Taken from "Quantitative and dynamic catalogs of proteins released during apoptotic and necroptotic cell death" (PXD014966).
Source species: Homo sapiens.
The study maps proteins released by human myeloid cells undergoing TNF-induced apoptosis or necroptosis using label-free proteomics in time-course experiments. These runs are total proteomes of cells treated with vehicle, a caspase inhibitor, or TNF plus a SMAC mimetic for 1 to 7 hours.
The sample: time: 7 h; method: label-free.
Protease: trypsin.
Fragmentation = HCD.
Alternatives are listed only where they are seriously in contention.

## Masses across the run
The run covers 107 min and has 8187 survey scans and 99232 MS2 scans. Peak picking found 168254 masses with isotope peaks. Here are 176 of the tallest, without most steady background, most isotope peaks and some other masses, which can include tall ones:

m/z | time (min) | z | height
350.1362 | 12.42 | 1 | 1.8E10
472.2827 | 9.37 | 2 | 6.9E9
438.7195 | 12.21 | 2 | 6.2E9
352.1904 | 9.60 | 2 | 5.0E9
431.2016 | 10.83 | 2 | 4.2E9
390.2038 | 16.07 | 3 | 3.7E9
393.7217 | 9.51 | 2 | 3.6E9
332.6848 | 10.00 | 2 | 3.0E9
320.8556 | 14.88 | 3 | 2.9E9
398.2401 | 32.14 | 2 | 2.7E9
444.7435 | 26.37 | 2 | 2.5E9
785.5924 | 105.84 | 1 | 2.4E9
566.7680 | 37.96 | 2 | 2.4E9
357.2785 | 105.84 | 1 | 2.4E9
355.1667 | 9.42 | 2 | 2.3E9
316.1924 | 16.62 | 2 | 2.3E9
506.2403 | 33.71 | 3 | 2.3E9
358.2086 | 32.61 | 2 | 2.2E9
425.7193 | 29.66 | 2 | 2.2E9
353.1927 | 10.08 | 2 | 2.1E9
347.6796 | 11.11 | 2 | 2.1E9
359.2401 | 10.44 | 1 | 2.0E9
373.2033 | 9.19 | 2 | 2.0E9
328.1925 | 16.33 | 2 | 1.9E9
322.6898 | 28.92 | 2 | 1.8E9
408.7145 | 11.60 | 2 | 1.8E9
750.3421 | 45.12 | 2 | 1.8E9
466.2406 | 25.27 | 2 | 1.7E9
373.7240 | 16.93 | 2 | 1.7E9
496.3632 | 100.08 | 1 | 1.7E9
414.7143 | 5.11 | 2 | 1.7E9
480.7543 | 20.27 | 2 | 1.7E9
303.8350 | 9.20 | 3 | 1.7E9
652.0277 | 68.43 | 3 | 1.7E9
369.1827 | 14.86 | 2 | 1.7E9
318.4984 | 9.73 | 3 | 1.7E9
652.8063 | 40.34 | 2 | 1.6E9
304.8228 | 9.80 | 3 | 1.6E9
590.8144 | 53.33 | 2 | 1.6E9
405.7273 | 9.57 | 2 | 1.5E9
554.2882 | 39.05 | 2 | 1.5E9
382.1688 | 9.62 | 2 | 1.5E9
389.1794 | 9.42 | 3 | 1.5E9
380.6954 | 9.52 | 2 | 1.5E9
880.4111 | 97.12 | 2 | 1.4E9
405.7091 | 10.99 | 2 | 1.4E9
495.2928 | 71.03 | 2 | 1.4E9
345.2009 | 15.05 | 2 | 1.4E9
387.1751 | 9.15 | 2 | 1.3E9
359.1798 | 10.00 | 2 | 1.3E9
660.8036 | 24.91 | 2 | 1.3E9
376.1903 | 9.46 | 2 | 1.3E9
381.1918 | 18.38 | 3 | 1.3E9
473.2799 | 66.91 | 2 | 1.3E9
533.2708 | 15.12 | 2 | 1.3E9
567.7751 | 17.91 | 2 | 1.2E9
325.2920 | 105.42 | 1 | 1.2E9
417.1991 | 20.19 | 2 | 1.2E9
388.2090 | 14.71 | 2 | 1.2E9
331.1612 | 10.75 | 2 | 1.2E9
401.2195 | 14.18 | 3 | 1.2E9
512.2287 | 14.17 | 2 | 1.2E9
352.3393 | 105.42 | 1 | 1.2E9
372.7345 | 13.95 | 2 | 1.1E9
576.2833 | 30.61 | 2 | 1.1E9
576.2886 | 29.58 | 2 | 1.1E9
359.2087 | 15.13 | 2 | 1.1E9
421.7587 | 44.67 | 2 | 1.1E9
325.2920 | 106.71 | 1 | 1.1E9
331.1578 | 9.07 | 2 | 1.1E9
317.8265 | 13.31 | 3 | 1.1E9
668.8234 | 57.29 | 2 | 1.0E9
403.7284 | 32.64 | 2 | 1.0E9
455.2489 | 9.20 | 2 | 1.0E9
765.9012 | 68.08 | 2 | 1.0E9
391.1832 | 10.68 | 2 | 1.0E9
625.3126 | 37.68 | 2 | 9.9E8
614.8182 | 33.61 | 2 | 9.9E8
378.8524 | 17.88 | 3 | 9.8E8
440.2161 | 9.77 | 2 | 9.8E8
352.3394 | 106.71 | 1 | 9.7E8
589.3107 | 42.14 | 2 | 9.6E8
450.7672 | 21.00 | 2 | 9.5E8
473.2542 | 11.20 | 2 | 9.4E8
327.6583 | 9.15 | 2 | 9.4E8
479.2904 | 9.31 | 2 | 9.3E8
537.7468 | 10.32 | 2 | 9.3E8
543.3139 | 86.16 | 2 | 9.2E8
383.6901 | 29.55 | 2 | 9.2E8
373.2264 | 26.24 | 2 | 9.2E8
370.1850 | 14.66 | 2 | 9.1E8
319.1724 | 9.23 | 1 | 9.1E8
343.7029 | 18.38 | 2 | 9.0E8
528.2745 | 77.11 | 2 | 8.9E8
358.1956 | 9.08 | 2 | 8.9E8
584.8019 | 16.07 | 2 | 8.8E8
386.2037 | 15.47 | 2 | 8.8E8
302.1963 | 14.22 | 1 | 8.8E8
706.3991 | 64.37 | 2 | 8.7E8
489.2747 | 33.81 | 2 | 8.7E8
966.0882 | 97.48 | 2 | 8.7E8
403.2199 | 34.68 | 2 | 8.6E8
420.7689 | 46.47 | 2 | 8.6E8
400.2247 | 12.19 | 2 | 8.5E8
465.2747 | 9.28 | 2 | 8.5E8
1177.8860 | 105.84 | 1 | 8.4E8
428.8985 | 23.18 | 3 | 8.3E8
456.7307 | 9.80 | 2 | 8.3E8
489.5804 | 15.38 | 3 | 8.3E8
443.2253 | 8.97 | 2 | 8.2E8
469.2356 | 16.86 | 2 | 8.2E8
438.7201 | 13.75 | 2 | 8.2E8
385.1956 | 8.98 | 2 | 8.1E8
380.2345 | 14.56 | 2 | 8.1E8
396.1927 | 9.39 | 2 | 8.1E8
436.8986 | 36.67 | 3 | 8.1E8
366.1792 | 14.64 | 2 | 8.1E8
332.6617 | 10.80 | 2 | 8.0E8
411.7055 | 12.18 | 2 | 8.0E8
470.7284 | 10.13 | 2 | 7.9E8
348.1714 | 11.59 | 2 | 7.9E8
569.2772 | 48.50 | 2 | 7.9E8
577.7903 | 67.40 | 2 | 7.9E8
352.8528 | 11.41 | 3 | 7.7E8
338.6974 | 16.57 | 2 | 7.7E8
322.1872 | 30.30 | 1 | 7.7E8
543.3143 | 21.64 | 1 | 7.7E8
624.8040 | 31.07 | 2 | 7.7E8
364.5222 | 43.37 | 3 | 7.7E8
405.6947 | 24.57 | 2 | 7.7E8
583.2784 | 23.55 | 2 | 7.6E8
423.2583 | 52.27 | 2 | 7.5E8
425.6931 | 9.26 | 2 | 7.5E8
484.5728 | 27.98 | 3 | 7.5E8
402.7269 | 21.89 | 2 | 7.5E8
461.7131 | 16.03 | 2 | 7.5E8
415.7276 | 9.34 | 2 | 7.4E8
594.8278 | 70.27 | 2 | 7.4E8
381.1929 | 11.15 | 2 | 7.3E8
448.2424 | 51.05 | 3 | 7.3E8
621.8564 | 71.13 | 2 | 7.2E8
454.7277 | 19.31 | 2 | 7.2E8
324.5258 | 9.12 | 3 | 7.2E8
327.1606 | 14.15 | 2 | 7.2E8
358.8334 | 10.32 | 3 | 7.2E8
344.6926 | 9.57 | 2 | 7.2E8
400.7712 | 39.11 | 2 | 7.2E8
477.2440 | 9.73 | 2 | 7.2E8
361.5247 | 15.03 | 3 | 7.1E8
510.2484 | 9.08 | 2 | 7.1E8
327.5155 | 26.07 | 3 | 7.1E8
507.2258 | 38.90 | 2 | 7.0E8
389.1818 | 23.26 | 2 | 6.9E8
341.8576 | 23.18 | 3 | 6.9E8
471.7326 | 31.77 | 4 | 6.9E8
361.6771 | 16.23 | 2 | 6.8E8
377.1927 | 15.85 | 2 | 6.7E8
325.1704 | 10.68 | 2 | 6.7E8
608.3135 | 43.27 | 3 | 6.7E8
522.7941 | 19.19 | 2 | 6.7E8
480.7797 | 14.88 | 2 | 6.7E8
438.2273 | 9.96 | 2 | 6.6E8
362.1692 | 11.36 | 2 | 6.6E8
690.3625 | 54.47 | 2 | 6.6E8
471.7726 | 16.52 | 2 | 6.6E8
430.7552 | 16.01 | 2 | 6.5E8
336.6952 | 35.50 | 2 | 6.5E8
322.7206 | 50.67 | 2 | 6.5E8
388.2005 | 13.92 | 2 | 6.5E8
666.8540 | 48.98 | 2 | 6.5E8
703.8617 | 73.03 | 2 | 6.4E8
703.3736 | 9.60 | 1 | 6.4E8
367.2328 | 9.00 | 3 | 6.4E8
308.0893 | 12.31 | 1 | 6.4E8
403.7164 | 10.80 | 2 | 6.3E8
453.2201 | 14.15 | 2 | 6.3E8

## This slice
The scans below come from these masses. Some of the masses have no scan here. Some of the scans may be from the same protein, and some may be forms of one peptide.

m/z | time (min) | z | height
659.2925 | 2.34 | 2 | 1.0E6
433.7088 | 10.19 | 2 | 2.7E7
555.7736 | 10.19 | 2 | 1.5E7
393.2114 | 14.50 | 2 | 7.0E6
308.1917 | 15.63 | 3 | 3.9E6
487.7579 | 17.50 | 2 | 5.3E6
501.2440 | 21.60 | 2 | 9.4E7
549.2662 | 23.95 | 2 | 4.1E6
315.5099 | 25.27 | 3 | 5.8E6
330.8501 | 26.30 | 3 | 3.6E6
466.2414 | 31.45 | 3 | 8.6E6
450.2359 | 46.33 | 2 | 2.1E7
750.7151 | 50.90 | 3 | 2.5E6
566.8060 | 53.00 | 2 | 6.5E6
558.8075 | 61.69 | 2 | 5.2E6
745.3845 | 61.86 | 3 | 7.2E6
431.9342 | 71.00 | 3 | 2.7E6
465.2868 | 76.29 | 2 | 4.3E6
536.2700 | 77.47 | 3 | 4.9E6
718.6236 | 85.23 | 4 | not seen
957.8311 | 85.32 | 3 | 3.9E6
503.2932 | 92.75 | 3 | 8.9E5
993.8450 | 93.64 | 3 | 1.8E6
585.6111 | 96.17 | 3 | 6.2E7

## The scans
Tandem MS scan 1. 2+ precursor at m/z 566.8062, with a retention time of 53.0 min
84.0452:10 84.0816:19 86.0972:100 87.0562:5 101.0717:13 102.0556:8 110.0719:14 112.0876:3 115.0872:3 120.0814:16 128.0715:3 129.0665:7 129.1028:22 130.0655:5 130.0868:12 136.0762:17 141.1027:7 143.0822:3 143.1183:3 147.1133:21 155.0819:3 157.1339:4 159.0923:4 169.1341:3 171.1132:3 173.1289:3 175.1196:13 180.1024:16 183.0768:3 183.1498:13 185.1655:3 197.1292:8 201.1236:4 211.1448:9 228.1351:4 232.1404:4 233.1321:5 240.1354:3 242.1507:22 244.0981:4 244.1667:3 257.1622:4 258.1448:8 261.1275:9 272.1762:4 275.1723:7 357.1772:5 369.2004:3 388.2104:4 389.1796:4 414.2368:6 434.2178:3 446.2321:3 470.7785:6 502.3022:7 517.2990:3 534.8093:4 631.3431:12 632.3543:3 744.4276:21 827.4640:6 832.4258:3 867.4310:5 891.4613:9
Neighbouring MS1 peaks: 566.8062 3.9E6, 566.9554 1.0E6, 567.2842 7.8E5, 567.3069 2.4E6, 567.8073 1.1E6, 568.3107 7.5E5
Peak annotations:
- y1 +K, 147.1133
- y2 +Q, 275.1723
- y4 +NL, 502.3022
- y5 +E, 631.3431
- y6 +L, 744.4276
- y7 +M[Oxidation], 891.4613
- y7 2+, 446.2321
- b2 +GA, 129.0665
- b3 +L, 242.1507
- y1-H2O, 129.1028
- y1-NH3, 130.0868
- y2-H2O, 257.1622
- y2-NH3, 258.1448
- y7-CH4SO, 827.4640
- y7-CH4SO 2+, 414.2368
- a2, 101.0717
- precursor-CH4SO 2+, 534.8093
- internal NL, 228.1351
- internal LM[Oxidation]-CO, 233.1321
- internal LM[Oxidation], 261.1275
- internal LEN, 357.1772
- E-H2O immonium, 84.0452
- K-NH3 immonium, 84.0816
- L/I immonium, 86.0972
- N immonium, 87.0562
- E immonium, 102.0556
Peptide candidates:
  GALM[Oxidation]LENLQK (99%)
From: Apoptotic chromatin condensation inducer in the nucleus (ACIN1, Q9UKV3)

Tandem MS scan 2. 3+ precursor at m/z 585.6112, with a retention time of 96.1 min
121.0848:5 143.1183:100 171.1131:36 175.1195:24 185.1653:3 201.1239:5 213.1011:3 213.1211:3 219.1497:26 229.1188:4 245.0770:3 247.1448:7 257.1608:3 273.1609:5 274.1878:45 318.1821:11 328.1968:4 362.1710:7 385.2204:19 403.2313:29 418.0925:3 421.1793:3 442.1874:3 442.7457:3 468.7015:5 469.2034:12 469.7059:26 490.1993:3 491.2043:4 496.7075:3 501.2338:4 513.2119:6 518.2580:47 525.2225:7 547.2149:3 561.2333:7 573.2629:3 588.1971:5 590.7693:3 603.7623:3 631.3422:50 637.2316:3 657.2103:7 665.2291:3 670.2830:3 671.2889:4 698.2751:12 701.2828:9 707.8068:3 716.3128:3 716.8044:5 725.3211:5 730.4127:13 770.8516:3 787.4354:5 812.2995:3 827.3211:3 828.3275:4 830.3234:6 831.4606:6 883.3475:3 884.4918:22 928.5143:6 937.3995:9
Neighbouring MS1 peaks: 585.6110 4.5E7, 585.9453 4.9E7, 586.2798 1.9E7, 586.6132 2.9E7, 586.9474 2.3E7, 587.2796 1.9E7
Peak annotations: nothing assigned
Peptide candidates: no peptide assigned

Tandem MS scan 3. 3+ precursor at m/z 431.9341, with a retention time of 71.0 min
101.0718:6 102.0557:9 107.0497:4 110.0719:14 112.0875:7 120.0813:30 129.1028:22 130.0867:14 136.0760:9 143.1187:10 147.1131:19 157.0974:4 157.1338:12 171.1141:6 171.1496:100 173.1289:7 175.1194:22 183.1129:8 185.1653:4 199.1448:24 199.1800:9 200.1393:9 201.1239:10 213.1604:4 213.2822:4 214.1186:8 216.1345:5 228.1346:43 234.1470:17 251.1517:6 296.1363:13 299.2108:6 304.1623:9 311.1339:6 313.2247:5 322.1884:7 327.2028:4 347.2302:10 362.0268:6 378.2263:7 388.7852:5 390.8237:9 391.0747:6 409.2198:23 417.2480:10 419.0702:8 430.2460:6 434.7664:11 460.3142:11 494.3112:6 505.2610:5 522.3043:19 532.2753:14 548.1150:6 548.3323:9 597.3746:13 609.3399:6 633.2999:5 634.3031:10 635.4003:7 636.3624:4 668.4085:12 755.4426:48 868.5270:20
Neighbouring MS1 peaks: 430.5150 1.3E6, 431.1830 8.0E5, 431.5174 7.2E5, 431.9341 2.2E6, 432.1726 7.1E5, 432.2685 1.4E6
Peak annotations:
- y1 +K, 147.1131
- y2 +S, 234.1470
- y3 +L, 347.2302
- y4 +L, 460.3142
- y5 +H, 597.3746
- y6 +A, 668.4085
- y7 +S, 755.4426
- y7 2+, 378.2263
- y8 +L, 868.5270
- y8 2+, 434.7664
- y11 2+ +GGL, 548.3323
- b2 +VV, 199.1448
- y1-H2O, 129.1028
- y1-NH3, 130.0867
- y2-H2O, 216.1345
- a2, 171.1496
- internal GL-CO, 143.1187
- internal VG, 157.0974
- internal GL, 171.1141
- internal LS-CO, 173.1289
- internal LS-H2O, 183.1129
- internal LS, 201.1239
- internal VGG, 214.1186
- internal GGL, 228.1346
- internal HL, 251.1517
- internal SAH, 296.1363
- internal AHL, 322.1884
- internal VGGL, 327.2028
- internal LSAH, 409.2198
- H immonium, 110.0719
Peptide candidates:
  VVGGLLSAHLLSK (99%)
From: ER degradation-enhancing alpha-mannosidase-like protein 2 (EDEM2, Q9BV94)

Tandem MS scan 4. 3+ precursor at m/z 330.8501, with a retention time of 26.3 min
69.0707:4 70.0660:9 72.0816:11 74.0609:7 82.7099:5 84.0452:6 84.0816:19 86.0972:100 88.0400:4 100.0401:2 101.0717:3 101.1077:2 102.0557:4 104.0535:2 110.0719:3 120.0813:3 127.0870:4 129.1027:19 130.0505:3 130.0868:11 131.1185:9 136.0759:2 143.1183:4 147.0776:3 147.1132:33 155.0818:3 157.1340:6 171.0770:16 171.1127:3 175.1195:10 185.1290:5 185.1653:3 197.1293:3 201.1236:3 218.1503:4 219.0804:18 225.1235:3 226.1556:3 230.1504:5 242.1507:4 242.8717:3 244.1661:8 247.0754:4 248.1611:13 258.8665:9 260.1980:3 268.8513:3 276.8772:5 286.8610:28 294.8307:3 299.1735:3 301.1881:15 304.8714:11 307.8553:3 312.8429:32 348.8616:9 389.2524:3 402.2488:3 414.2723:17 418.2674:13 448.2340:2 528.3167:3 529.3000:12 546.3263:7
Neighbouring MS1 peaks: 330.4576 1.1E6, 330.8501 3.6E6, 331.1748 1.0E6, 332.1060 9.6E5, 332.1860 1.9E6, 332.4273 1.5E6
Peak annotations:
- y1 +K, 147.1132
- y1 2+, 74.0609
- y2 +L, 260.1980
- b4, 299.1735
- y1-H2O, 129.1027
- y1-NH3, 130.0868
- a2, 101.0717
- internal AVA, 242.1507
- V immonium, 72.0816
- E-H2O immonium, 84.0452
- K-NH3 immonium, 84.0816
- L/I immonium, 86.0972
- K immonium, 101.1077
- E immonium, 102.0557
- M immonium, 104.0535
Peptide candidates:
  GAVAMAETLK (30%)
From: Ran GTPase-activating protein 1 (RANGAP1, P46060), if the peptide is right

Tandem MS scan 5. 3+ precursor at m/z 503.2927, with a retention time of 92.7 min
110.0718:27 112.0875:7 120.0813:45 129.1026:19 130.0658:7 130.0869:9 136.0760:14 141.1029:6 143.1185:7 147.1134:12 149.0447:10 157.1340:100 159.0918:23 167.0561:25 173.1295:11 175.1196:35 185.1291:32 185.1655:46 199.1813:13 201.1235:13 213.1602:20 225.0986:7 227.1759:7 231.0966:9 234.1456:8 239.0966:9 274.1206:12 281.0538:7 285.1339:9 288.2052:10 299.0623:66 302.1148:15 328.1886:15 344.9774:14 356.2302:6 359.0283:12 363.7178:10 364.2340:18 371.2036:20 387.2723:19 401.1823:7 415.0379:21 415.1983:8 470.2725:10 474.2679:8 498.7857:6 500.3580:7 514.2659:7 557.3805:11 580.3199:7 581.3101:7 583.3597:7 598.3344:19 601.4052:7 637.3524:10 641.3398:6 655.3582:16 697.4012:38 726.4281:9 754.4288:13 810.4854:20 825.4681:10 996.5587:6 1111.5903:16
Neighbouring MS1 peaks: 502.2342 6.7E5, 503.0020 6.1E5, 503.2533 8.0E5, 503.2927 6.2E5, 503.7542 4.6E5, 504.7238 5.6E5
Peak annotations:
- y1 +K, 147.1134
- y2 +S, 234.1456
- y3 +H, 371.2036
- y4 +V, 470.2725
- y5 +Q, 598.3344
- y6 +V, 697.4012
- y7 +L, 810.4854
- y8 +W, 996.5587
- y8 2+, 498.7857
- y9 +D, 1111.5903
- b2 +AI, 185.1291
- y1-H2O, 129.1026
- y1-NH3, 130.0869
- y5-H2O, 580.3199
- y5-NH3, 581.3101
- a2, 157.1340
- internal LVD, 328.1886
- internal VDW, 401.1823
- internal DWL, 415.1983
- internal LVDW, 514.2659
- H immonium, 110.0718
- W immonium, 159.0918
Peptide candidates:
  AILVDWLVQVHSK (99%)
From: G2/mitotic-specific cyclin-B2 (CCNB2, O95067)

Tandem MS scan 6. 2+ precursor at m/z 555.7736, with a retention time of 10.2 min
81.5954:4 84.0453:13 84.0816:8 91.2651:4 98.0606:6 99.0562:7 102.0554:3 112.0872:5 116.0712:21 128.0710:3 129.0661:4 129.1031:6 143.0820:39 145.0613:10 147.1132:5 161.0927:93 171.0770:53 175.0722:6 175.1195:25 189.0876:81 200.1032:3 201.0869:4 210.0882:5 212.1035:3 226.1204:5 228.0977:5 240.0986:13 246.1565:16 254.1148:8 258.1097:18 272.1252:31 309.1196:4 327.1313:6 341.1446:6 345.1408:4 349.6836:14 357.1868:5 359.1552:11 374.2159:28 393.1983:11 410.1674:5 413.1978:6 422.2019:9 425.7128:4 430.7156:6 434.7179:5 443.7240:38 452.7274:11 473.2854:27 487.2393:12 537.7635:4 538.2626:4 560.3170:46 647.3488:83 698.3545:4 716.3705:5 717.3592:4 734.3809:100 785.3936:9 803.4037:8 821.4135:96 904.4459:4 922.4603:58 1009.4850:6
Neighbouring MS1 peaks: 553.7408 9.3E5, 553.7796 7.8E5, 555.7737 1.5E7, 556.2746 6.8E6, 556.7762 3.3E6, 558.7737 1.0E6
Peak annotations:
- y1 +R, 175.1195
- y2 +A, 246.1565
- y3 +Q, 374.2159
- y4 +V, 473.2854
- y5 +S, 560.3170
- y6 +S, 647.3488
- y7 +S, 734.3809
- y8 +S, 821.4135
- y9 +T, 922.4603
- y10 +S, 1009.4850
- b2 +TS, 189.0876
- y3-NH3, 357.1868
- y7-H2O, 716.3705
- y7-NH3, 717.3592
- y8-H2O, 803.4037
- y9-H2O, 904.4459
- y9-H2O 2+, 452.7274
- b2-H2O, 171.0770
- b3-H2O, 272.1252
- b4-H2O, 359.1552
- a2, 161.0927
- internal SS, 175.0722
- internal QA, 200.1032
- Q-NH3 immonium, 84.0453
- R-NH3 immonium, 112.0872
Peptide candidates:
  TSTSSSSVQAR (99%)
From: Apoptotic chromatin condensation inducer in the nucleus (ACIN1, Q9UKV3)

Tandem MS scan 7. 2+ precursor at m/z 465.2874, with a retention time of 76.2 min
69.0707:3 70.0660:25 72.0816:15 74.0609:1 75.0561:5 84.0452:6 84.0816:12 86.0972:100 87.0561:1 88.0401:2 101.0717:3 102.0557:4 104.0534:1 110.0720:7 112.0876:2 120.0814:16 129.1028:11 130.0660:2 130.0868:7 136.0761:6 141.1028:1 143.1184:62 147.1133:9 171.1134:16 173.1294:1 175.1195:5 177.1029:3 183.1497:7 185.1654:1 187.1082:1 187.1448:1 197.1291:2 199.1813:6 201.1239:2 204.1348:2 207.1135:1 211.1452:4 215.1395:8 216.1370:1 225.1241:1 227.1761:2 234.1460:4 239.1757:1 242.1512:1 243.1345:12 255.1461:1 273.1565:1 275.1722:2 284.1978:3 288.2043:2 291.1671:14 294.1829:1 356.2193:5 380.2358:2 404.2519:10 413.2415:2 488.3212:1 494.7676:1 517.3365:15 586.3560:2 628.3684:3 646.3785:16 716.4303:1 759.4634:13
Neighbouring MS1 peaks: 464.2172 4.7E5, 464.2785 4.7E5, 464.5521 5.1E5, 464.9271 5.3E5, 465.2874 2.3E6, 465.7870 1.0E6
Peak annotations:
- y1 +K, 147.1133
- y2 +S, 234.1460
- y3 +G, 291.1671
- y4 +L, 404.2519
- y5 +L, 517.3365
- y6 +E, 646.3785
- y7 +I, 759.4634
- y7 2+, 380.2358
- b2 +GI, 171.1134
- b3 +I, 284.1978
- b4 +E, 413.2415
- y1-H2O, 129.1028
- y1-NH3, 130.0868
- y2-H2O, 216.1370
- y3-H2O, 273.1565
- y6-H2O, 628.3684
- a2, 143.1184
- internal II-CO, 199.1813
- internal IE-CO, 215.1395
- internal IE-H2O, 225.1241
- internal II, 227.1761
- internal IE, 243.1345
- internal IIE, 356.2193
- E-H2O immonium, 84.0452
- K-NH3 immonium, 84.0816
- L/I immonium, 86.0972
- E immonium, 102.0557
Peptide candidates:
  GIIELLGSK (99%)
From: Ubiquitin carboxyl-terminal hydrolase 24 (USP24, Q9UPU5)

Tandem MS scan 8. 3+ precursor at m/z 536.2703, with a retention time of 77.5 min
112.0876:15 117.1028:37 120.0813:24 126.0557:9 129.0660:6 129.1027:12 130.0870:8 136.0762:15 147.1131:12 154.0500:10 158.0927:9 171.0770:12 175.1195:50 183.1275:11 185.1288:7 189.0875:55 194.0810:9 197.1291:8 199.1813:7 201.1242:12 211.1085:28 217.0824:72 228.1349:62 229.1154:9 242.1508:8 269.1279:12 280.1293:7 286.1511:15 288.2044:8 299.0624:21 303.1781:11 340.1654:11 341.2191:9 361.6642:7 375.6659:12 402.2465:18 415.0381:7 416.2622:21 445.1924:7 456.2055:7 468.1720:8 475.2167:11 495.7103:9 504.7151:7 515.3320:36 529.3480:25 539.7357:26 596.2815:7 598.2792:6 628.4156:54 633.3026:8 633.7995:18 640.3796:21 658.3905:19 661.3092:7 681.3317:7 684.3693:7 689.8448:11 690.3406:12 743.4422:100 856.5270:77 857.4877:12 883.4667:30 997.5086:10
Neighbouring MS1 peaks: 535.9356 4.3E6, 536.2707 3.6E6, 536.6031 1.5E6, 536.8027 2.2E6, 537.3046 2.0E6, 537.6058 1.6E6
Peak annotations:
- y1 +R, 175.1195
- y2 +Q, 303.1781
- y3 +I, 416.2622
- y4 +I, 529.3480
- y5 +E, 658.3905
- b8 2+, 475.2167
- b9 2+ +E, 539.7357
- b10 2+ +I, 596.2815
- y1-NH3, 158.0927
- y2-NH3, 286.1511
- y5-H2O, 640.3796
- R-NH3 immonium, 112.0876
Peptide candidates:
  EKGKMDMEEIIQR (90%)
From: Polyadenylate-binding protein-interacting protein 1 (PAIP1, Q9H074)

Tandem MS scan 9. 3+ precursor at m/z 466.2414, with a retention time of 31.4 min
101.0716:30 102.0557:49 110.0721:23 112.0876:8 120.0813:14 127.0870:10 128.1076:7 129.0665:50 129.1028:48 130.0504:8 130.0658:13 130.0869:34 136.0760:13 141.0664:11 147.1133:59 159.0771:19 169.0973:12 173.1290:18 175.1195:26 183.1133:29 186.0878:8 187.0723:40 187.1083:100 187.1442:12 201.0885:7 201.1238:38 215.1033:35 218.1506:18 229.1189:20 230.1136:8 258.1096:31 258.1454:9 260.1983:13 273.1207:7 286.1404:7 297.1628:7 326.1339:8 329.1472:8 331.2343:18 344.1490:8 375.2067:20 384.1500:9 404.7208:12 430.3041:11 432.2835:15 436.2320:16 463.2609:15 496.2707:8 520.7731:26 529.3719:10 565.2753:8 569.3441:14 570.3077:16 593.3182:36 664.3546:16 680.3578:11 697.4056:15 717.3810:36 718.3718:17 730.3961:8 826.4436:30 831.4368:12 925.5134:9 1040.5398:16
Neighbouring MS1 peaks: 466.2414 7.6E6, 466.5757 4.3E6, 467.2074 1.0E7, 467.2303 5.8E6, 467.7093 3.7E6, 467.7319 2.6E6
Peak annotations:
- y1 +K, 147.1133
- y2 +A, 218.1506
- y3 +L, 331.2343
- y4 +T, 432.2835
- y5 +H, 569.3441
- y6 +Q, 697.4056
- y7 +E, 826.4436
- y8 +V, 925.5134
- y8 2+, 463.2609
- y9 +D, 1040.5398
- y9 2+, 520.7731
- y10 2+ +V, 570.3077
- b2 +AG, 129.0665
- b3 +E, 258.1096
- y1-H2O, 129.1028
- y1-NH3, 130.0869
- y2-NH3, 201.1238
- y7-H2O 2+, 404.7208
- a2, 101.0716
- a3, 230.1136
- internal GEV, 286.1404
- internal EVD-H2O, 326.1339
- internal EVD, 344.1490
- E immonium, 102.0557
- H immonium, 110.0721
Peptide candidates:
  AGEVDVEQHTLAK (99%)
From: G2/mitotic-specific cyclin-B2 (CCNB2, O95067)

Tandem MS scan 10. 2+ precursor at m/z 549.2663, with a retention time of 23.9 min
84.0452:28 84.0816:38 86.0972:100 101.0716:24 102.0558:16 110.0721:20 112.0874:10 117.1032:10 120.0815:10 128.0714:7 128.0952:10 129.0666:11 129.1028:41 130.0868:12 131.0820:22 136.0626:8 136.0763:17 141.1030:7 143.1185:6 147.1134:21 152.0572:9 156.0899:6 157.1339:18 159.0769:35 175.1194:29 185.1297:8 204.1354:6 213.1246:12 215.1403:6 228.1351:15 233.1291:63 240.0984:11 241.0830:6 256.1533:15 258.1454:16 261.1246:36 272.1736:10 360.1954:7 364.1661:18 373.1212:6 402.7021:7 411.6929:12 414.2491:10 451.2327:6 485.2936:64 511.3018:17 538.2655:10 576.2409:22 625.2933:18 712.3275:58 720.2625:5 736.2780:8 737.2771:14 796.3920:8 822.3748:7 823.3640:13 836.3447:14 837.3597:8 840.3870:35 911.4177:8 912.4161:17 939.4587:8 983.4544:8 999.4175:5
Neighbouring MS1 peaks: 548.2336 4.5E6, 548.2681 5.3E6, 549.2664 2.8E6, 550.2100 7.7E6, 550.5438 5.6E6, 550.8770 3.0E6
Peak annotations:
- y1 +R, 175.1194
- y3 +FE, 451.2327
- y4 +S, 538.2655
- y5 +S, 625.2933
- y6 +S, 712.3275
- y7 +Q, 840.3870
- y8 +V, 939.4587
- b2 +SA, 159.0769
- b3 +V, 258.1454
- y7-H2O, 822.3748
- y7-NH3, 823.3640
- y7-H2O 2+, 411.6929
- a2, 131.0820
- E-H2O immonium, 84.0452
- Q immonium, 101.0716
- E immonium, 102.0558
- R-NH3 immonium, 112.0874
- F immonium, 120.0815
Peptide candidates:
  SAVQSSSFER (99%)
From: SAFB-like transcription modulator (SLTM, Q9NWH9)

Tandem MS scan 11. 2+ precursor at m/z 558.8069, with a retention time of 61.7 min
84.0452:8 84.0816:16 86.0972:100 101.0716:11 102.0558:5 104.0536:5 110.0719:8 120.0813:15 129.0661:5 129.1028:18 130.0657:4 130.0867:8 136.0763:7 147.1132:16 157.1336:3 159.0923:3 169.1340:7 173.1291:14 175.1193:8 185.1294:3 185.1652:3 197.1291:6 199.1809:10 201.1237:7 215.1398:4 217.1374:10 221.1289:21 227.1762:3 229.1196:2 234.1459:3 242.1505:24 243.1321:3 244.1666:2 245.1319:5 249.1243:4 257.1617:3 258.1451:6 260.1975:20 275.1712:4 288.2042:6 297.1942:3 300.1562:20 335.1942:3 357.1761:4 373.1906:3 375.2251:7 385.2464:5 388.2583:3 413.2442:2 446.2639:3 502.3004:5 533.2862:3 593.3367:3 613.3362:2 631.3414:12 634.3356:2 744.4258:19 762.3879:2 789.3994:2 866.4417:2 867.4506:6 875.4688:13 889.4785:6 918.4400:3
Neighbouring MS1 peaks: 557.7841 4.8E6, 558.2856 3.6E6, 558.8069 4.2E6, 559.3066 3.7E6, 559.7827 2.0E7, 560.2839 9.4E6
Compared with scan 1, this peptide measures about 16.00 Da lighter. The peaks in common include that scan's b2, b3, y1, y2, y4, y5 and y6. Moved by the same mass: scan 1's y7 to 875.4688.
Peak annotations:
- y1 +K, 147.1132
- y2 +Q, 275.1712
- y3 +L, 388.2583
- y4 +N, 502.3004
- y5 +E, 631.3414
- y6 +L, 744.4258
- y7 +M, 875.4688
- b2 +GA, 129.0661
- b3 +L, 242.1505
- b4 +M, 373.1906
- y1-H2O, 129.1028
- y1-NH3, 130.0867
- y2-H2O, 257.1617
- y2-NH3, 258.1451
- y5-H2O, 613.3362
- a2, 101.0716
- internal AL-CO, 157.1336
- internal AL, 185.1294
- internal LE-CO, 215.1398
- internal LM-CO, 217.1374
- internal LE, 243.1321
- internal LM, 245.1319
- internal LEN, 357.1761
- E-H2O immonium, 84.0452
- K-NH3 immonium, 84.0816
- L/I immonium, 86.0972
- E immonium, 102.0558
- M immonium, 104.0536
Peptide candidates:
  GALMLENLQK (99%)
From: Apoptotic chromatin condensation inducer in the nucleus (ACIN1, Q9UKV3)

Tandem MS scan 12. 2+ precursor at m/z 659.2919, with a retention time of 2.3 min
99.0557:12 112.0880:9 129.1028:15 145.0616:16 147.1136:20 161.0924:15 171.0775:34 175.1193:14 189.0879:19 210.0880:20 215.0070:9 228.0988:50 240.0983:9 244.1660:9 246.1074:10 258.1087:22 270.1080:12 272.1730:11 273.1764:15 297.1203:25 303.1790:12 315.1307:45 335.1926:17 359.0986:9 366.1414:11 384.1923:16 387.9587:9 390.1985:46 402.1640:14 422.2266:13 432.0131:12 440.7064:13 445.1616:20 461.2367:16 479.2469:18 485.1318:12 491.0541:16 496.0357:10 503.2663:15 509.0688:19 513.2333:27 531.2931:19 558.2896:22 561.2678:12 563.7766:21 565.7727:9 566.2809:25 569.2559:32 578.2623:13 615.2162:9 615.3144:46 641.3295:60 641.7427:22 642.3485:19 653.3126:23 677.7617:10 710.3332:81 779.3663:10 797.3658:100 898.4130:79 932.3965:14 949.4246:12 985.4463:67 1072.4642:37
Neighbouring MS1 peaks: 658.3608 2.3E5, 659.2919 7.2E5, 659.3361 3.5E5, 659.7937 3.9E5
Peak annotations:
- y1 +K, 147.1136
- y3 +ST, 335.1926
- y4 +S, 422.2266
- y5 +G, 479.2469
- y6 +S, 566.2809
- y7 +S, 653.3126
- y8 +G, 710.3332
- y9 +S, 797.3658
- y10 +T, 898.4130
- y11 +S, 985.4463
- y12 +S, 1072.4642
- b2 +GS, 145.0616
- b3 +T, 246.1074
- y1-H2O, 129.1028
- y5-H2O, 461.2367
- y10-H2O 2+, 440.7064
- y13-H2O 2+, 578.2623
- b3-H2O, 228.0988
- b4-H2O, 315.1307
- b5-H2O, 402.1640
- internal ST-CO, 161.0924
- internal ST-H2O, 171.0775
- internal ST, 189.0879
Peptide candidates:
  GSTSSTSGSSGSSTK (99%)
From: SAFB-like transcription modulator (SLTM, Q9NWH9)

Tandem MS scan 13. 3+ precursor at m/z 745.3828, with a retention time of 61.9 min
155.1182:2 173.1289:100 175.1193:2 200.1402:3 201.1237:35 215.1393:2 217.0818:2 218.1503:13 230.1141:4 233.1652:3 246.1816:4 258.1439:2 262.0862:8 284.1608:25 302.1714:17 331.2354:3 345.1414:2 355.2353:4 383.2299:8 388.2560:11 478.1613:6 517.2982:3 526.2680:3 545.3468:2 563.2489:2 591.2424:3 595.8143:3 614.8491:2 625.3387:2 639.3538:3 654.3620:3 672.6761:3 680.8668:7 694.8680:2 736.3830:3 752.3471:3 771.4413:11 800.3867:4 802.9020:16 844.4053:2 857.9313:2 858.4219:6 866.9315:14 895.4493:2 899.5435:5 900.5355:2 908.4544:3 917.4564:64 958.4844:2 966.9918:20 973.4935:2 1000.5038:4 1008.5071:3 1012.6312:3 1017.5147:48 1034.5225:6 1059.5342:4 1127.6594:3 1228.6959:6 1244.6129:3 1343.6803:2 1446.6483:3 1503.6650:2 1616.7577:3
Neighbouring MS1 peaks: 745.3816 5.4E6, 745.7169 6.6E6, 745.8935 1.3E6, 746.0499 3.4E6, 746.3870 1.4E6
Peak annotations:
- y2 +AK, 218.1503
- y3 +L, 331.2354
- y4 +G, 388.2560
- y5 +E, 517.2982
- y10, 1034.5225
- y11 2+ +R, 595.8143
- y13 2+ +GI, 680.8668
- y15 2+ +DE, 802.9020
- y16 2+ +Q, 866.9315
- y17 2+ +T, 917.4564
- y18 2+ +V, 966.9918
- y19 2+ +T, 1017.5147
- b2 +SI, 201.1237
- b3 +T, 302.1714
- y2-H2O, 200.1402
- y14-H2O 2+, 736.3830
- y16-H2O 2+, 857.9313
- y16-NH3 2+, 858.4219
- y17-H2O 2+, 908.4544
- y18-NH3 2+, 958.4844
- y19-H2O 2+, 1008.5071
- b3-H2O, 284.1608
- b4-H2O, 383.2299
- a2, 173.1289
- internal IT, 215.1393
- internal TQ, 230.1141
- internal TQD, 345.1414
Peptide candidates:
  SITVTQDEGIRPSTTMEGLAK (99%)
From: 3-ketoacyl-CoA thiolase, peroxisomal (ACAA1, P09110)
Likely co-fragmented peptide: TC[Carbamidomethyl]TDIKPEWLVK, charge 2, m/z 745.39; its peaks: y2 246.1816, b2 262.0862, b4 478.1613, y4 545.3468, b5 591.2424, y6 771.4413, y10 1228.6959

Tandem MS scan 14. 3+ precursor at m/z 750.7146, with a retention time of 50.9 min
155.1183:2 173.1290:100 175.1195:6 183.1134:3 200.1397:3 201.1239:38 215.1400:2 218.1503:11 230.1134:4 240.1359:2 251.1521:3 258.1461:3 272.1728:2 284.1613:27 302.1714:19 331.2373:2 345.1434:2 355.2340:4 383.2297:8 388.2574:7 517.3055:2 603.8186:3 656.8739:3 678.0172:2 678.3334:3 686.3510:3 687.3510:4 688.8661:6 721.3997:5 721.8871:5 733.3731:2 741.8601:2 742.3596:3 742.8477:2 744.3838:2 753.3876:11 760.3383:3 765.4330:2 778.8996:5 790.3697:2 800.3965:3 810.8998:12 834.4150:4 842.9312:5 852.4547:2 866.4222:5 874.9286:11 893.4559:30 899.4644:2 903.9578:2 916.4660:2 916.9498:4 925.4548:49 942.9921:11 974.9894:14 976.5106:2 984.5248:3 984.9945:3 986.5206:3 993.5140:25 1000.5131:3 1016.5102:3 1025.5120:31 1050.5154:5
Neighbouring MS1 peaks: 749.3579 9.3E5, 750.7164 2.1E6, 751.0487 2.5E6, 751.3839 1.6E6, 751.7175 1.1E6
Relative to scan 13, this peptide measures about 16.00 Da heavier. Shared peaks include that scan's b2, b3, y2, y3 and y4. Moved by the same mass, divided by the ion's charge: scan 13's y10 to 1050.5154, y11 2+ to 603.8186, y13 2+ to 688.8661, y15 2+ to 810.8998, y16 2+ to 874.9286.
Peak annotations:
- y2 +AK, 218.1503
- y3 +L, 331.2373
- y4 +G, 388.2574
- y10, 1050.5154
- y11 2+ +R, 603.8186
- y13 2+ +GI, 688.8661
- y14 2+ +E, 753.3876
- y15 2+ +D, 810.8998
- y16 2+ +Q, 874.9286
- y17 2+ +T, 925.4548
- y18 2+ +V, 974.9894
- y19 2+ +T, 1025.5120
- b2 +SI, 201.1239
- b3 +T, 302.1714
- y2-H2O, 200.1397
- y10-CH4SO, 986.5206
- y14-H2O 2+, 744.3838
- y15-CH4SO 2+, 778.8996
- y16-CH4SO 2+, 842.9312
- y17-CH4SO 2+, 893.4559
- y17-NH3 2+, 916.9498
- y18-CH4SO 2+, 942.9921
- y19-CH4SO 2+, 993.5140
- y19-H2O 2+, 1016.5102
- b2-H2O, 183.1134
- b3-H2O, 284.1613
- b4-H2O, 383.2297
- a2, 173.1290
- internal IT, 215.1400
- internal TQ, 230.1134
- internal TQD, 345.1434
Peptide candidates:
  SITVTQDEGIRPSTTM[Oxidation]EGLAK (99%)
From: 3-ketoacyl-CoA thiolase, peroxisomal (ACAA1, P09110)

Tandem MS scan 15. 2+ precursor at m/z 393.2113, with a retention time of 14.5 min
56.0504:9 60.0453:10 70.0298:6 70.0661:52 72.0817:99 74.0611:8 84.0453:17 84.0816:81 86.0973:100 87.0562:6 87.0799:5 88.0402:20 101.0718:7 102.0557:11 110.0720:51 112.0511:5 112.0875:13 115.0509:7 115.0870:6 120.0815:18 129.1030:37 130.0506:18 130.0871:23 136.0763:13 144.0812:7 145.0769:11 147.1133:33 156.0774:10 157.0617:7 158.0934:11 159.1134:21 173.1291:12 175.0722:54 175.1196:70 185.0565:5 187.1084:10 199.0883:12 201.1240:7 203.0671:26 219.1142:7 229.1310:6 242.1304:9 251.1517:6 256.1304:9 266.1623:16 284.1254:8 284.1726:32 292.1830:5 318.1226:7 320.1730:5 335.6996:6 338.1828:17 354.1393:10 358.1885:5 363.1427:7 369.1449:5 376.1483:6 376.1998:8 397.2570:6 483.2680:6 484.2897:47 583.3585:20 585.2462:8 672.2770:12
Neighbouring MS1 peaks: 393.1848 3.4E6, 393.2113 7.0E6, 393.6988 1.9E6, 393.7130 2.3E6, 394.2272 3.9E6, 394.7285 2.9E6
Peak annotations:
- y1 +K, 147.1133
- y2 +H, 284.1726
- y3 +L, 397.2570
- y4 +S, 484.2897
- y5 +V, 583.3585
- y5 2+, 292.1830
- y6 2+ +S, 335.6996
- b2 +DS, 203.0671
- y1-H2O, 129.1030
- y1-NH3, 130.0871
- y2-H2O, 266.1623
- b2-H2O, 185.0565
- b3-H2O, 284.1254
- a1, 88.0402
- a2, 175.0722
- internal SV-CO, 159.1134
- internal SL-CO, 173.1291
- internal SV, 187.1084
- internal SL, 201.1240
- internal LH, 251.1517
- internal SLH-H2O, 320.1730
- internal SLH, 338.1828
- S immonium, 60.0453
- V immonium, 72.0817
- K-NH3 immonium, 84.0816
- L/I immonium, 86.0973
- H immonium, 110.0720
Peptide candidates:
  DSVSLHK (99%)
From: Ubiquitin carboxyl-terminal hydrolase 24 (USP24, Q9UPU5)

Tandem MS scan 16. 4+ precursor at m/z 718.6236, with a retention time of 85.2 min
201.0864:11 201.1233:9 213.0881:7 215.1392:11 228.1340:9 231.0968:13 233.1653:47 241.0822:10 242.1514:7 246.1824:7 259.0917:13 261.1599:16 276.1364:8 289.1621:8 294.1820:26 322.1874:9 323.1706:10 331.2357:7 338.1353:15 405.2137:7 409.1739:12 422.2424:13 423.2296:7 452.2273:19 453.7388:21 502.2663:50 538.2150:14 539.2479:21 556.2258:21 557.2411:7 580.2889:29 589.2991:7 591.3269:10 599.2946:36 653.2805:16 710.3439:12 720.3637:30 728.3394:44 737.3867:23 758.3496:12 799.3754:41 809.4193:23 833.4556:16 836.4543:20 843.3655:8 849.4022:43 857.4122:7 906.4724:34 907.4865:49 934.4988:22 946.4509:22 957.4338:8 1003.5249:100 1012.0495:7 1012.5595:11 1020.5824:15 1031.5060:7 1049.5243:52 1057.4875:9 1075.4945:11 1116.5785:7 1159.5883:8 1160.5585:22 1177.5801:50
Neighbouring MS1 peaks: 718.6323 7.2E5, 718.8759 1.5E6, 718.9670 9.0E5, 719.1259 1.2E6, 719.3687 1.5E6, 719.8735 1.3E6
Peak annotations:
- y2 +VK, 246.1824
- y7, 809.4193
- y7 2+, 405.2137
- y8 +P, 906.4724
- y8 2+, 453.7388
- y9 +P, 1003.5249
- y9 2+, 502.2663
- y19 2+, 1012.0495
- b5, 556.2258
- b6 +P, 653.2805
- b8 +PV, 849.4022
- b9 +P, 946.4509
- b3-H2O, 338.1353
- b4-H2O, 409.1739
- b5-H2O, 538.2150
- internal PPV, 294.1820
- internal PPQ, 323.1706
- internal VPPQ, 422.2424
- y19 2+ iso1, 1012.5595
Peptide candidates:
  EPEAEPPVPPQVSVEVALPPPAEHEVK (90%)
From: Apoptotic chromatin condensation inducer in the nucleus (ACIN1, Q9UKV3)
Likely co-fragmented peptide: FLQDTIEEMALK, charge 2, m/z 719.37; its peaks: b2 261.1599, y3 331.2357, y6 720.3637, y8 934.4988, y9 1049.5243, y10 1177.5801

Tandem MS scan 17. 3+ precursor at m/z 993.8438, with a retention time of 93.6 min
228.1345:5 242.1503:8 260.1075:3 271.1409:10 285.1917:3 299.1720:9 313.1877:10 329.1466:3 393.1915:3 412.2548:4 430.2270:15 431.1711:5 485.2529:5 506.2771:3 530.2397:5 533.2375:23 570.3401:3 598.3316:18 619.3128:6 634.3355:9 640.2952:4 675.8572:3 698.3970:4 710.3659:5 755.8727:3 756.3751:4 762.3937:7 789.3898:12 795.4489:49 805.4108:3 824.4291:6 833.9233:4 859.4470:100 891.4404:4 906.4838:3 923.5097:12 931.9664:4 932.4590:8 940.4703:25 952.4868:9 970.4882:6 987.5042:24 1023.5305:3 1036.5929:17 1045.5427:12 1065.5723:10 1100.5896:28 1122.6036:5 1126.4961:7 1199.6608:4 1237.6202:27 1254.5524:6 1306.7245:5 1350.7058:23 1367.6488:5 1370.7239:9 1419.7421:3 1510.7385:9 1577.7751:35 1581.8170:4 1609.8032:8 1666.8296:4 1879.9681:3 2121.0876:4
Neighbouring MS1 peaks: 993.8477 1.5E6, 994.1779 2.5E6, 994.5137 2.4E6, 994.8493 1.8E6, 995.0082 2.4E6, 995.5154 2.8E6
Peak annotations:
- y3 +M[Oxidation]AR, 393.1915
- y4 +I, 506.2771
- y6 +GA, 634.3355
- y8 +GA, 762.3937
- y9 +P, 859.4470
- y9 2+, 430.2270
- y10 +Q, 987.5042
- y11 +L, 1100.5896
- y12 +V, 1199.6608
- y14 +GN, 1370.7239
- b3 +DVN, 329.1466
- b5 +LR, 598.3316
- b7 +PE, 824.4291
- b8 +Q, 952.4868
- b9 +L, 1065.5723
- b10 +G, 1122.6036
- b11 +D, 1237.6202
- b11 2+, 619.3128
- b12 +I, 1350.7058
- b12 2+, 675.8572
- b13 +C[Carbamidomethyl], 1510.7385
- b13 2+, 755.8727
- b14 +V, 1609.8032
- b14 2+, 805.4108
- b15 +G, 1666.8296
- b15 2+, 833.9233
- b17 2+ +NV, 940.4703
- b19 +LQ, 2121.0876
- y8-CH4SO, 698.3970
- y9-CH4SO, 795.4489
- y10-CH4SO, 923.5097
- y10-NH3, 970.4882
- y11-CH4SO, 1036.5929
- y14-CH4SO, 1306.7245
- b17-NH3 2+, 931.9664
- a5, 570.3401
- a14, 1581.8170
- internal NL, 228.1345
- internal QL, 242.1503
- internal C[Carbamidomethyl]V, 260.1075
- internal VGN, 271.1409
- internal QLG, 299.1720
- internal AGAI, 313.1877
- internal C[Carbamidomethyl]VGN, 431.1711
- internal PEQLGD, 640.2952
- b13 2+ iso1, 756.3751
Peptide candidates:
  DVNLRPEQLGDIC[Carbamidomethyl]VGNVLQPGAGAIM[Oxidation]AR (99%)
From: 3-ketoacyl-CoA thiolase, peroxisomal (ACAA1, P09110)

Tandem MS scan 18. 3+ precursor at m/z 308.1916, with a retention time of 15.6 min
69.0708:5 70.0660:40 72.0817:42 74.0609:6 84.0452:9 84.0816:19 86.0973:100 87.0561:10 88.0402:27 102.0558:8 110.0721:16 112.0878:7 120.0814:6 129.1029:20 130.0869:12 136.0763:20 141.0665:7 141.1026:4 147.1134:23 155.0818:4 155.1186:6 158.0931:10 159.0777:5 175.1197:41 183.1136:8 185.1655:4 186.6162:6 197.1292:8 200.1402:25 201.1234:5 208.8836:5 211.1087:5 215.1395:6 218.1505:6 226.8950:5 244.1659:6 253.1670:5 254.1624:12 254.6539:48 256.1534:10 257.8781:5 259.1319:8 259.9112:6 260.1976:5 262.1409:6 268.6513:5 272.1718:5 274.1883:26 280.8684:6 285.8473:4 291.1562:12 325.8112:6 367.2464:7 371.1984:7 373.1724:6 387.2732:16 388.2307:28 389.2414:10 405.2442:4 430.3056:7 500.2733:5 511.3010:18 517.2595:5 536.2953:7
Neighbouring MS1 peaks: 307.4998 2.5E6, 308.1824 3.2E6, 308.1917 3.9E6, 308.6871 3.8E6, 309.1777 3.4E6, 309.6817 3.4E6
Peak annotations:
- y1 +R, 175.1197
- y2 +V, 274.1883
- y3 +L, 387.2732
- y6 2+ +REH, 405.2442
- b4, 536.2953
- b4 2+, 268.6513
- y1-NH3, 158.0931
- b2-NH3, 253.1670
- V immonium, 72.0817
- E-H2O immonium, 84.0452
- L/I immonium, 86.0973
- E immonium, 102.0558
- H immonium, 110.0721
- R-NH3 immonium, 112.0878
Peptide candidates:
  LREHLVR (95%)
From: SAFB-like transcription modulator (SLTM, Q9NWH9)

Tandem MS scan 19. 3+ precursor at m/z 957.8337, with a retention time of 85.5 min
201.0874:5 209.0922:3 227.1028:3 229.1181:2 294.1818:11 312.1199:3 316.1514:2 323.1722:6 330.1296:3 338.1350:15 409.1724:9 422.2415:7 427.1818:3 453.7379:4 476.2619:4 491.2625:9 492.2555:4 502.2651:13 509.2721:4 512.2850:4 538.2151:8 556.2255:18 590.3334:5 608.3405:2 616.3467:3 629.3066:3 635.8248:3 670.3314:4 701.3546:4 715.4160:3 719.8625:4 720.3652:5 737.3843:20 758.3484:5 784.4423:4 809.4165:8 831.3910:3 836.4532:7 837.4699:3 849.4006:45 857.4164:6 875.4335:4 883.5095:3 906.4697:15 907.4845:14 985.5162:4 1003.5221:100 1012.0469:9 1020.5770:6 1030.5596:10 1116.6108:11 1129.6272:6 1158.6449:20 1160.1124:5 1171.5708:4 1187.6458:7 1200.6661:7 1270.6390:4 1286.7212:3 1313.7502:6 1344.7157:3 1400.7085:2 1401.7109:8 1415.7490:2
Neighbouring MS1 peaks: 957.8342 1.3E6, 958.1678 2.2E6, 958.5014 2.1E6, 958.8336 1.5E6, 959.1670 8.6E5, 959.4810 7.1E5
The same neutral mass as scan 16, in a different charge state and at about the same time. Recurring here: that scan's b5, b8, y7, y8, y8 2+, y9, y9 2+ and y19 2+.
Peak annotations:
- y4, 512.2850
- y7 +PAE, 809.4165
- y8 +P, 906.4697
- y8 2+, 453.7379
- y9 +P, 1003.5221
- y9 2+, 502.2651
- y10 +L, 1116.6108
- y11 +A, 1187.6458
- y12 +V, 1286.7212
- y13 +E, 1415.7490
- y19 2+, 1012.0469
- y22 2+ +PPV, 1158.6449
- b2 +EP, 227.1028
- b4 +EA, 427.1818
- b5 +E, 556.2255
- b8 +PPV, 849.4006
- b11 +PPQ, 1171.5708
- b12 +V, 1270.6390
- y9-H2O, 985.5162
- b2-H2O, 209.0922
- b3-H2O, 338.1350
- b4-H2O, 409.1724
- b5-H2O, 538.2151
- b8-H2O, 831.3910
- internal EA, 201.0874
- internal VE, 229.1181
- internal PPV, 294.1818
- internal EAE-H2O, 312.1199
- internal SVE, 316.1514
- internal PPQ, 323.1722
- internal EAE, 330.1296
- internal VPPQ, 422.2415
- internal PPQVS, 509.2721
- internal PPQVSV, 608.3405
- internal PPVPPQ, 616.3467
- internal PPPAEH, 629.3066
Peptide candidates:
  EPEAEPPVPPQVSVEVALPPPAEHEVK (99%)
From: Apoptotic chromatin condensation inducer in the nucleus (ACIN1, Q9UKV3)

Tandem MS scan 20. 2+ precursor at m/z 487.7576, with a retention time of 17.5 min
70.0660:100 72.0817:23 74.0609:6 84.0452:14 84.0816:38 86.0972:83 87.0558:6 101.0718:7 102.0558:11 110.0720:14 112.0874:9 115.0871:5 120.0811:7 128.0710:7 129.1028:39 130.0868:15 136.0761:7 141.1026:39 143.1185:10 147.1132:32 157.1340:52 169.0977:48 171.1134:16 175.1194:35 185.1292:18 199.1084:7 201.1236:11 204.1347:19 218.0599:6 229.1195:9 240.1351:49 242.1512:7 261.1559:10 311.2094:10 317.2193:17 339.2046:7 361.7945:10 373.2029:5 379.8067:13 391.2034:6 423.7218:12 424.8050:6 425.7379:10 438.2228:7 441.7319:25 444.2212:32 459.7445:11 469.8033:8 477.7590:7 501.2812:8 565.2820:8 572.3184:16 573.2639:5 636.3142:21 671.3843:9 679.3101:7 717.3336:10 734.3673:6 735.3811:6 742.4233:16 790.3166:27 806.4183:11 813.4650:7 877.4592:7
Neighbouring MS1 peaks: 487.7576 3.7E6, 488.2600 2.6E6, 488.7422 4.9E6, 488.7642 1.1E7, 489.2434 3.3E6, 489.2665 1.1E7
Peak annotations:
- y1 +R, 175.1194
- y5, 565.2820
- y6 +A, 636.3142
- y7 +V, 735.3811
- y8 +A, 806.4183
- y9 +A, 877.4592
- b2 +PA, 169.0977
- b3 +A, 240.1351
- b4 +V, 339.2046
- y5-CH4SO, 501.2812
- y6-CH4SO, 572.3184
- y7-CH4SO, 671.3843
- y8-CH4SO, 742.4233
- y9-CH4SO, 813.4650
- a2, 141.1026
- a4, 311.2094
- internal AAV, 242.1512
- P immonium, 70.0660
- V immonium, 72.0817
- T immonium, 74.0609
- R-NH3 immonium, 112.0874
Peptide candidates:
  PAAVATAM[Oxidation]AR (98%)
From: Fanconi anemia group I protein (FANCI, Q9NVI1)

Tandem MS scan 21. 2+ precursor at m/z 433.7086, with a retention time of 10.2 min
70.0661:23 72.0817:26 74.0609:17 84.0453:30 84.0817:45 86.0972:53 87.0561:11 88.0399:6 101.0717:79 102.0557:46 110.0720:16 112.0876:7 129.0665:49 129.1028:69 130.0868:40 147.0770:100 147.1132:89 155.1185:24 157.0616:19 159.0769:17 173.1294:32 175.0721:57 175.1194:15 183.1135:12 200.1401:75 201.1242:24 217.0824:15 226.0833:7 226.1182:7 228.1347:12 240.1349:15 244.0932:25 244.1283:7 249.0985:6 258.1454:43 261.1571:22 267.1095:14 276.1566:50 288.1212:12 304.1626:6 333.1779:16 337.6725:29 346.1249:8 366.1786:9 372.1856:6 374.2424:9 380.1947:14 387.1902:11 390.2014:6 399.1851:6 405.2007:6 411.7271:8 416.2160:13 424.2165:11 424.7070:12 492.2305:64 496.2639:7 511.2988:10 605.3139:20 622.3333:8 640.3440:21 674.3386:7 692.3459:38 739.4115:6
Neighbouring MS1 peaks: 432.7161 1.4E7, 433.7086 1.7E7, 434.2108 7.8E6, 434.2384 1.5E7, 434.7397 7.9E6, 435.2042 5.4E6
Peak annotations:
- y1 +K, 147.1132
- y2 +E, 276.1566
- y3 +E, 405.2007
- y4 +S, 492.2305
- y5 +I, 605.3139
- y6 +S, 692.3459
- b2 +SS, 175.0721
- y1-H2O, 129.1028
- y1-NH3, 130.0868
- y2-H2O, 258.1454
- y3-H2O, 387.1902
- y6-H2O, 674.3386
- y6-H2O 2+, 337.6725
- b2-H2O, 157.0616
- b3-H2O, 244.0932
- a2, 147.0770
- precursor-H2O 2+, 424.7070
- internal SI-CO, 173.1294
- internal SI-H2O, 183.1135
- internal SI, 201.1242
- internal SE, 217.0824
- internal SEE, 346.1249
- E-H2O immonium, 84.0453
- K-NH3 immonium, 84.0817
- L/I immonium, 86.0972
- E immonium, 102.0557
Peptide candidates:
  SSSISEEK (99%)
From: Apoptotic chromatin condensation inducer in the nucleus (ACIN1, Q9UKV3)

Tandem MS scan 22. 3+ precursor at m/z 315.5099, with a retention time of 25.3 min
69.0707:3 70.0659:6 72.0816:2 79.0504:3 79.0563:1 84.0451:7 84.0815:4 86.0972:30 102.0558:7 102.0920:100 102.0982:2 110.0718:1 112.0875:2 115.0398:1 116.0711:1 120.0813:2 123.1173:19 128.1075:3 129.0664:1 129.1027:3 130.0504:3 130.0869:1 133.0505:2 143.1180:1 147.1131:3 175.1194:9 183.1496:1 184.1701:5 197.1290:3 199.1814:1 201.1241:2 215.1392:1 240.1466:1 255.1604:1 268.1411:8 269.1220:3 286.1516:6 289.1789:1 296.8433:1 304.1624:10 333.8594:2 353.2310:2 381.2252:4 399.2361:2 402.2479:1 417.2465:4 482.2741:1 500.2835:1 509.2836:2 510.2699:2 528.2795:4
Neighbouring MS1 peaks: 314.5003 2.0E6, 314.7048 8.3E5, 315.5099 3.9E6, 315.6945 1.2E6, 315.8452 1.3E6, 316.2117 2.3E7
Peak annotations:
- y1 +R, 175.1194
- y2 +E, 304.1624
- y3 +I, 417.2465
- b2 +ER, 286.1516
- b3 +L, 399.2361
- b4 +E, 528.2795
- b2-H2O, 268.1411
- b2-NH3, 269.1220
- b3-H2O, 381.2252
- b4-H2O, 510.2699
- a1, 102.0558
- a4, 500.2835
- E-H2O immonium, 84.0451
- L/I immonium, 86.0972
- R-NH3 immonium, 112.0875
Peptide candidates:
  ERLEIER (98%)
From: SAFB-like transcription modulator (SLTM, Q9NWH9) (or a close relative)

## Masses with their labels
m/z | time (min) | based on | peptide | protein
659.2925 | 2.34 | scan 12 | GSTSSTSGSSGSSTK | SLTM
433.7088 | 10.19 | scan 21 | SSSISEEK | ACIN1
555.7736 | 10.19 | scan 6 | TSTSSSSVQAR | ACIN1
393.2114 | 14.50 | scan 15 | DSVSLHK | USP24
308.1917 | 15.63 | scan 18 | LREHLVR | SLTM
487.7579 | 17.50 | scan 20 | PAAVATAM[Oxidation]AR | FANCI
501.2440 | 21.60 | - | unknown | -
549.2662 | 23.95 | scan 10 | SAVQSSSFER | SLTM
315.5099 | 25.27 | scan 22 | ERLEIER | SLTM (or a close relative)
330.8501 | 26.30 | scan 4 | GAVAMAETLK (only a guess) | RANGAP1, if the peptide is right
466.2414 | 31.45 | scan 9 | AGEVDVEQHTLAK | CCNB2
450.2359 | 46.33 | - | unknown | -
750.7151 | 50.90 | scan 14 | SITVTQDEGIRPSTTM[Oxidation]EGLAK | ACAA1
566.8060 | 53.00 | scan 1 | GALM[Oxidation]LENLQK | ACIN1
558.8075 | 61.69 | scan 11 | GALMLENLQK | ACIN1
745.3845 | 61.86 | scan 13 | SITVTQDEGIRPSTTMEGLAK | ACAA1
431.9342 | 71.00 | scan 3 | VVGGLLSAHLLSK | EDEM2
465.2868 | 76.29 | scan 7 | GIIELLGSK | USP24
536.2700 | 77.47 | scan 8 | EKGKMDMEEIIQR | PAIP1
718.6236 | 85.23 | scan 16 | EPEAEPPVPPQVSVEVALPPPAEHEVK | ACIN1
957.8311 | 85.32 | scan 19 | EPEAEPPVPPQVSVEVALPPPAEHEVK | ACIN1
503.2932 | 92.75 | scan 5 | AILVDWLVQVHSK | CCNB2
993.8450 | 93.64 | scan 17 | DVNLRPEQLGDIC[Carbamidomethyl]VGNVLQPGAGAIM[Oxidation]AR | ACAA1
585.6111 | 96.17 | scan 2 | unknown | -

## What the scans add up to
- Scans 1, 6, 11, 16, 19 and 21: 4 peptides of Apoptotic chromatin condensation inducer in the nucleus (ACIN1, Q9UKV3). These scans cover residues 104-113, 206-213, 697-707 and 943-969 of its 1341 residues.
- Scans 5 and 9: 2 peptides of G2/mitotic-specific cyclin-B2 (CCNB2, O95067). These scans cover residues 167-179 and 276-288 of its 398 residues.
- Scans 7 and 15: 2 peptides of Ubiquitin carboxyl-terminal hydrolase 24 (USP24, Q9UPU5). These scans cover residues 461-469 and 861-867 of its 2620 residues.
- Scans 10, 12, 18 and 22: 4 peptides of SAFB-like transcription modulator (SLTM, Q9NWH9). These scans cover residues 370-384, 615-621, 665-671 and 783-792 of its 1034 residues. 1 of the peptides could also come from a close relative.
- Scans 13, 14 and 17: 2 peptides of 3-ketoacyl-CoA thiolase, peroxisomal (ACAA1, P09110). These scans cover residues 75-102 and 239-259 of its 424 residues.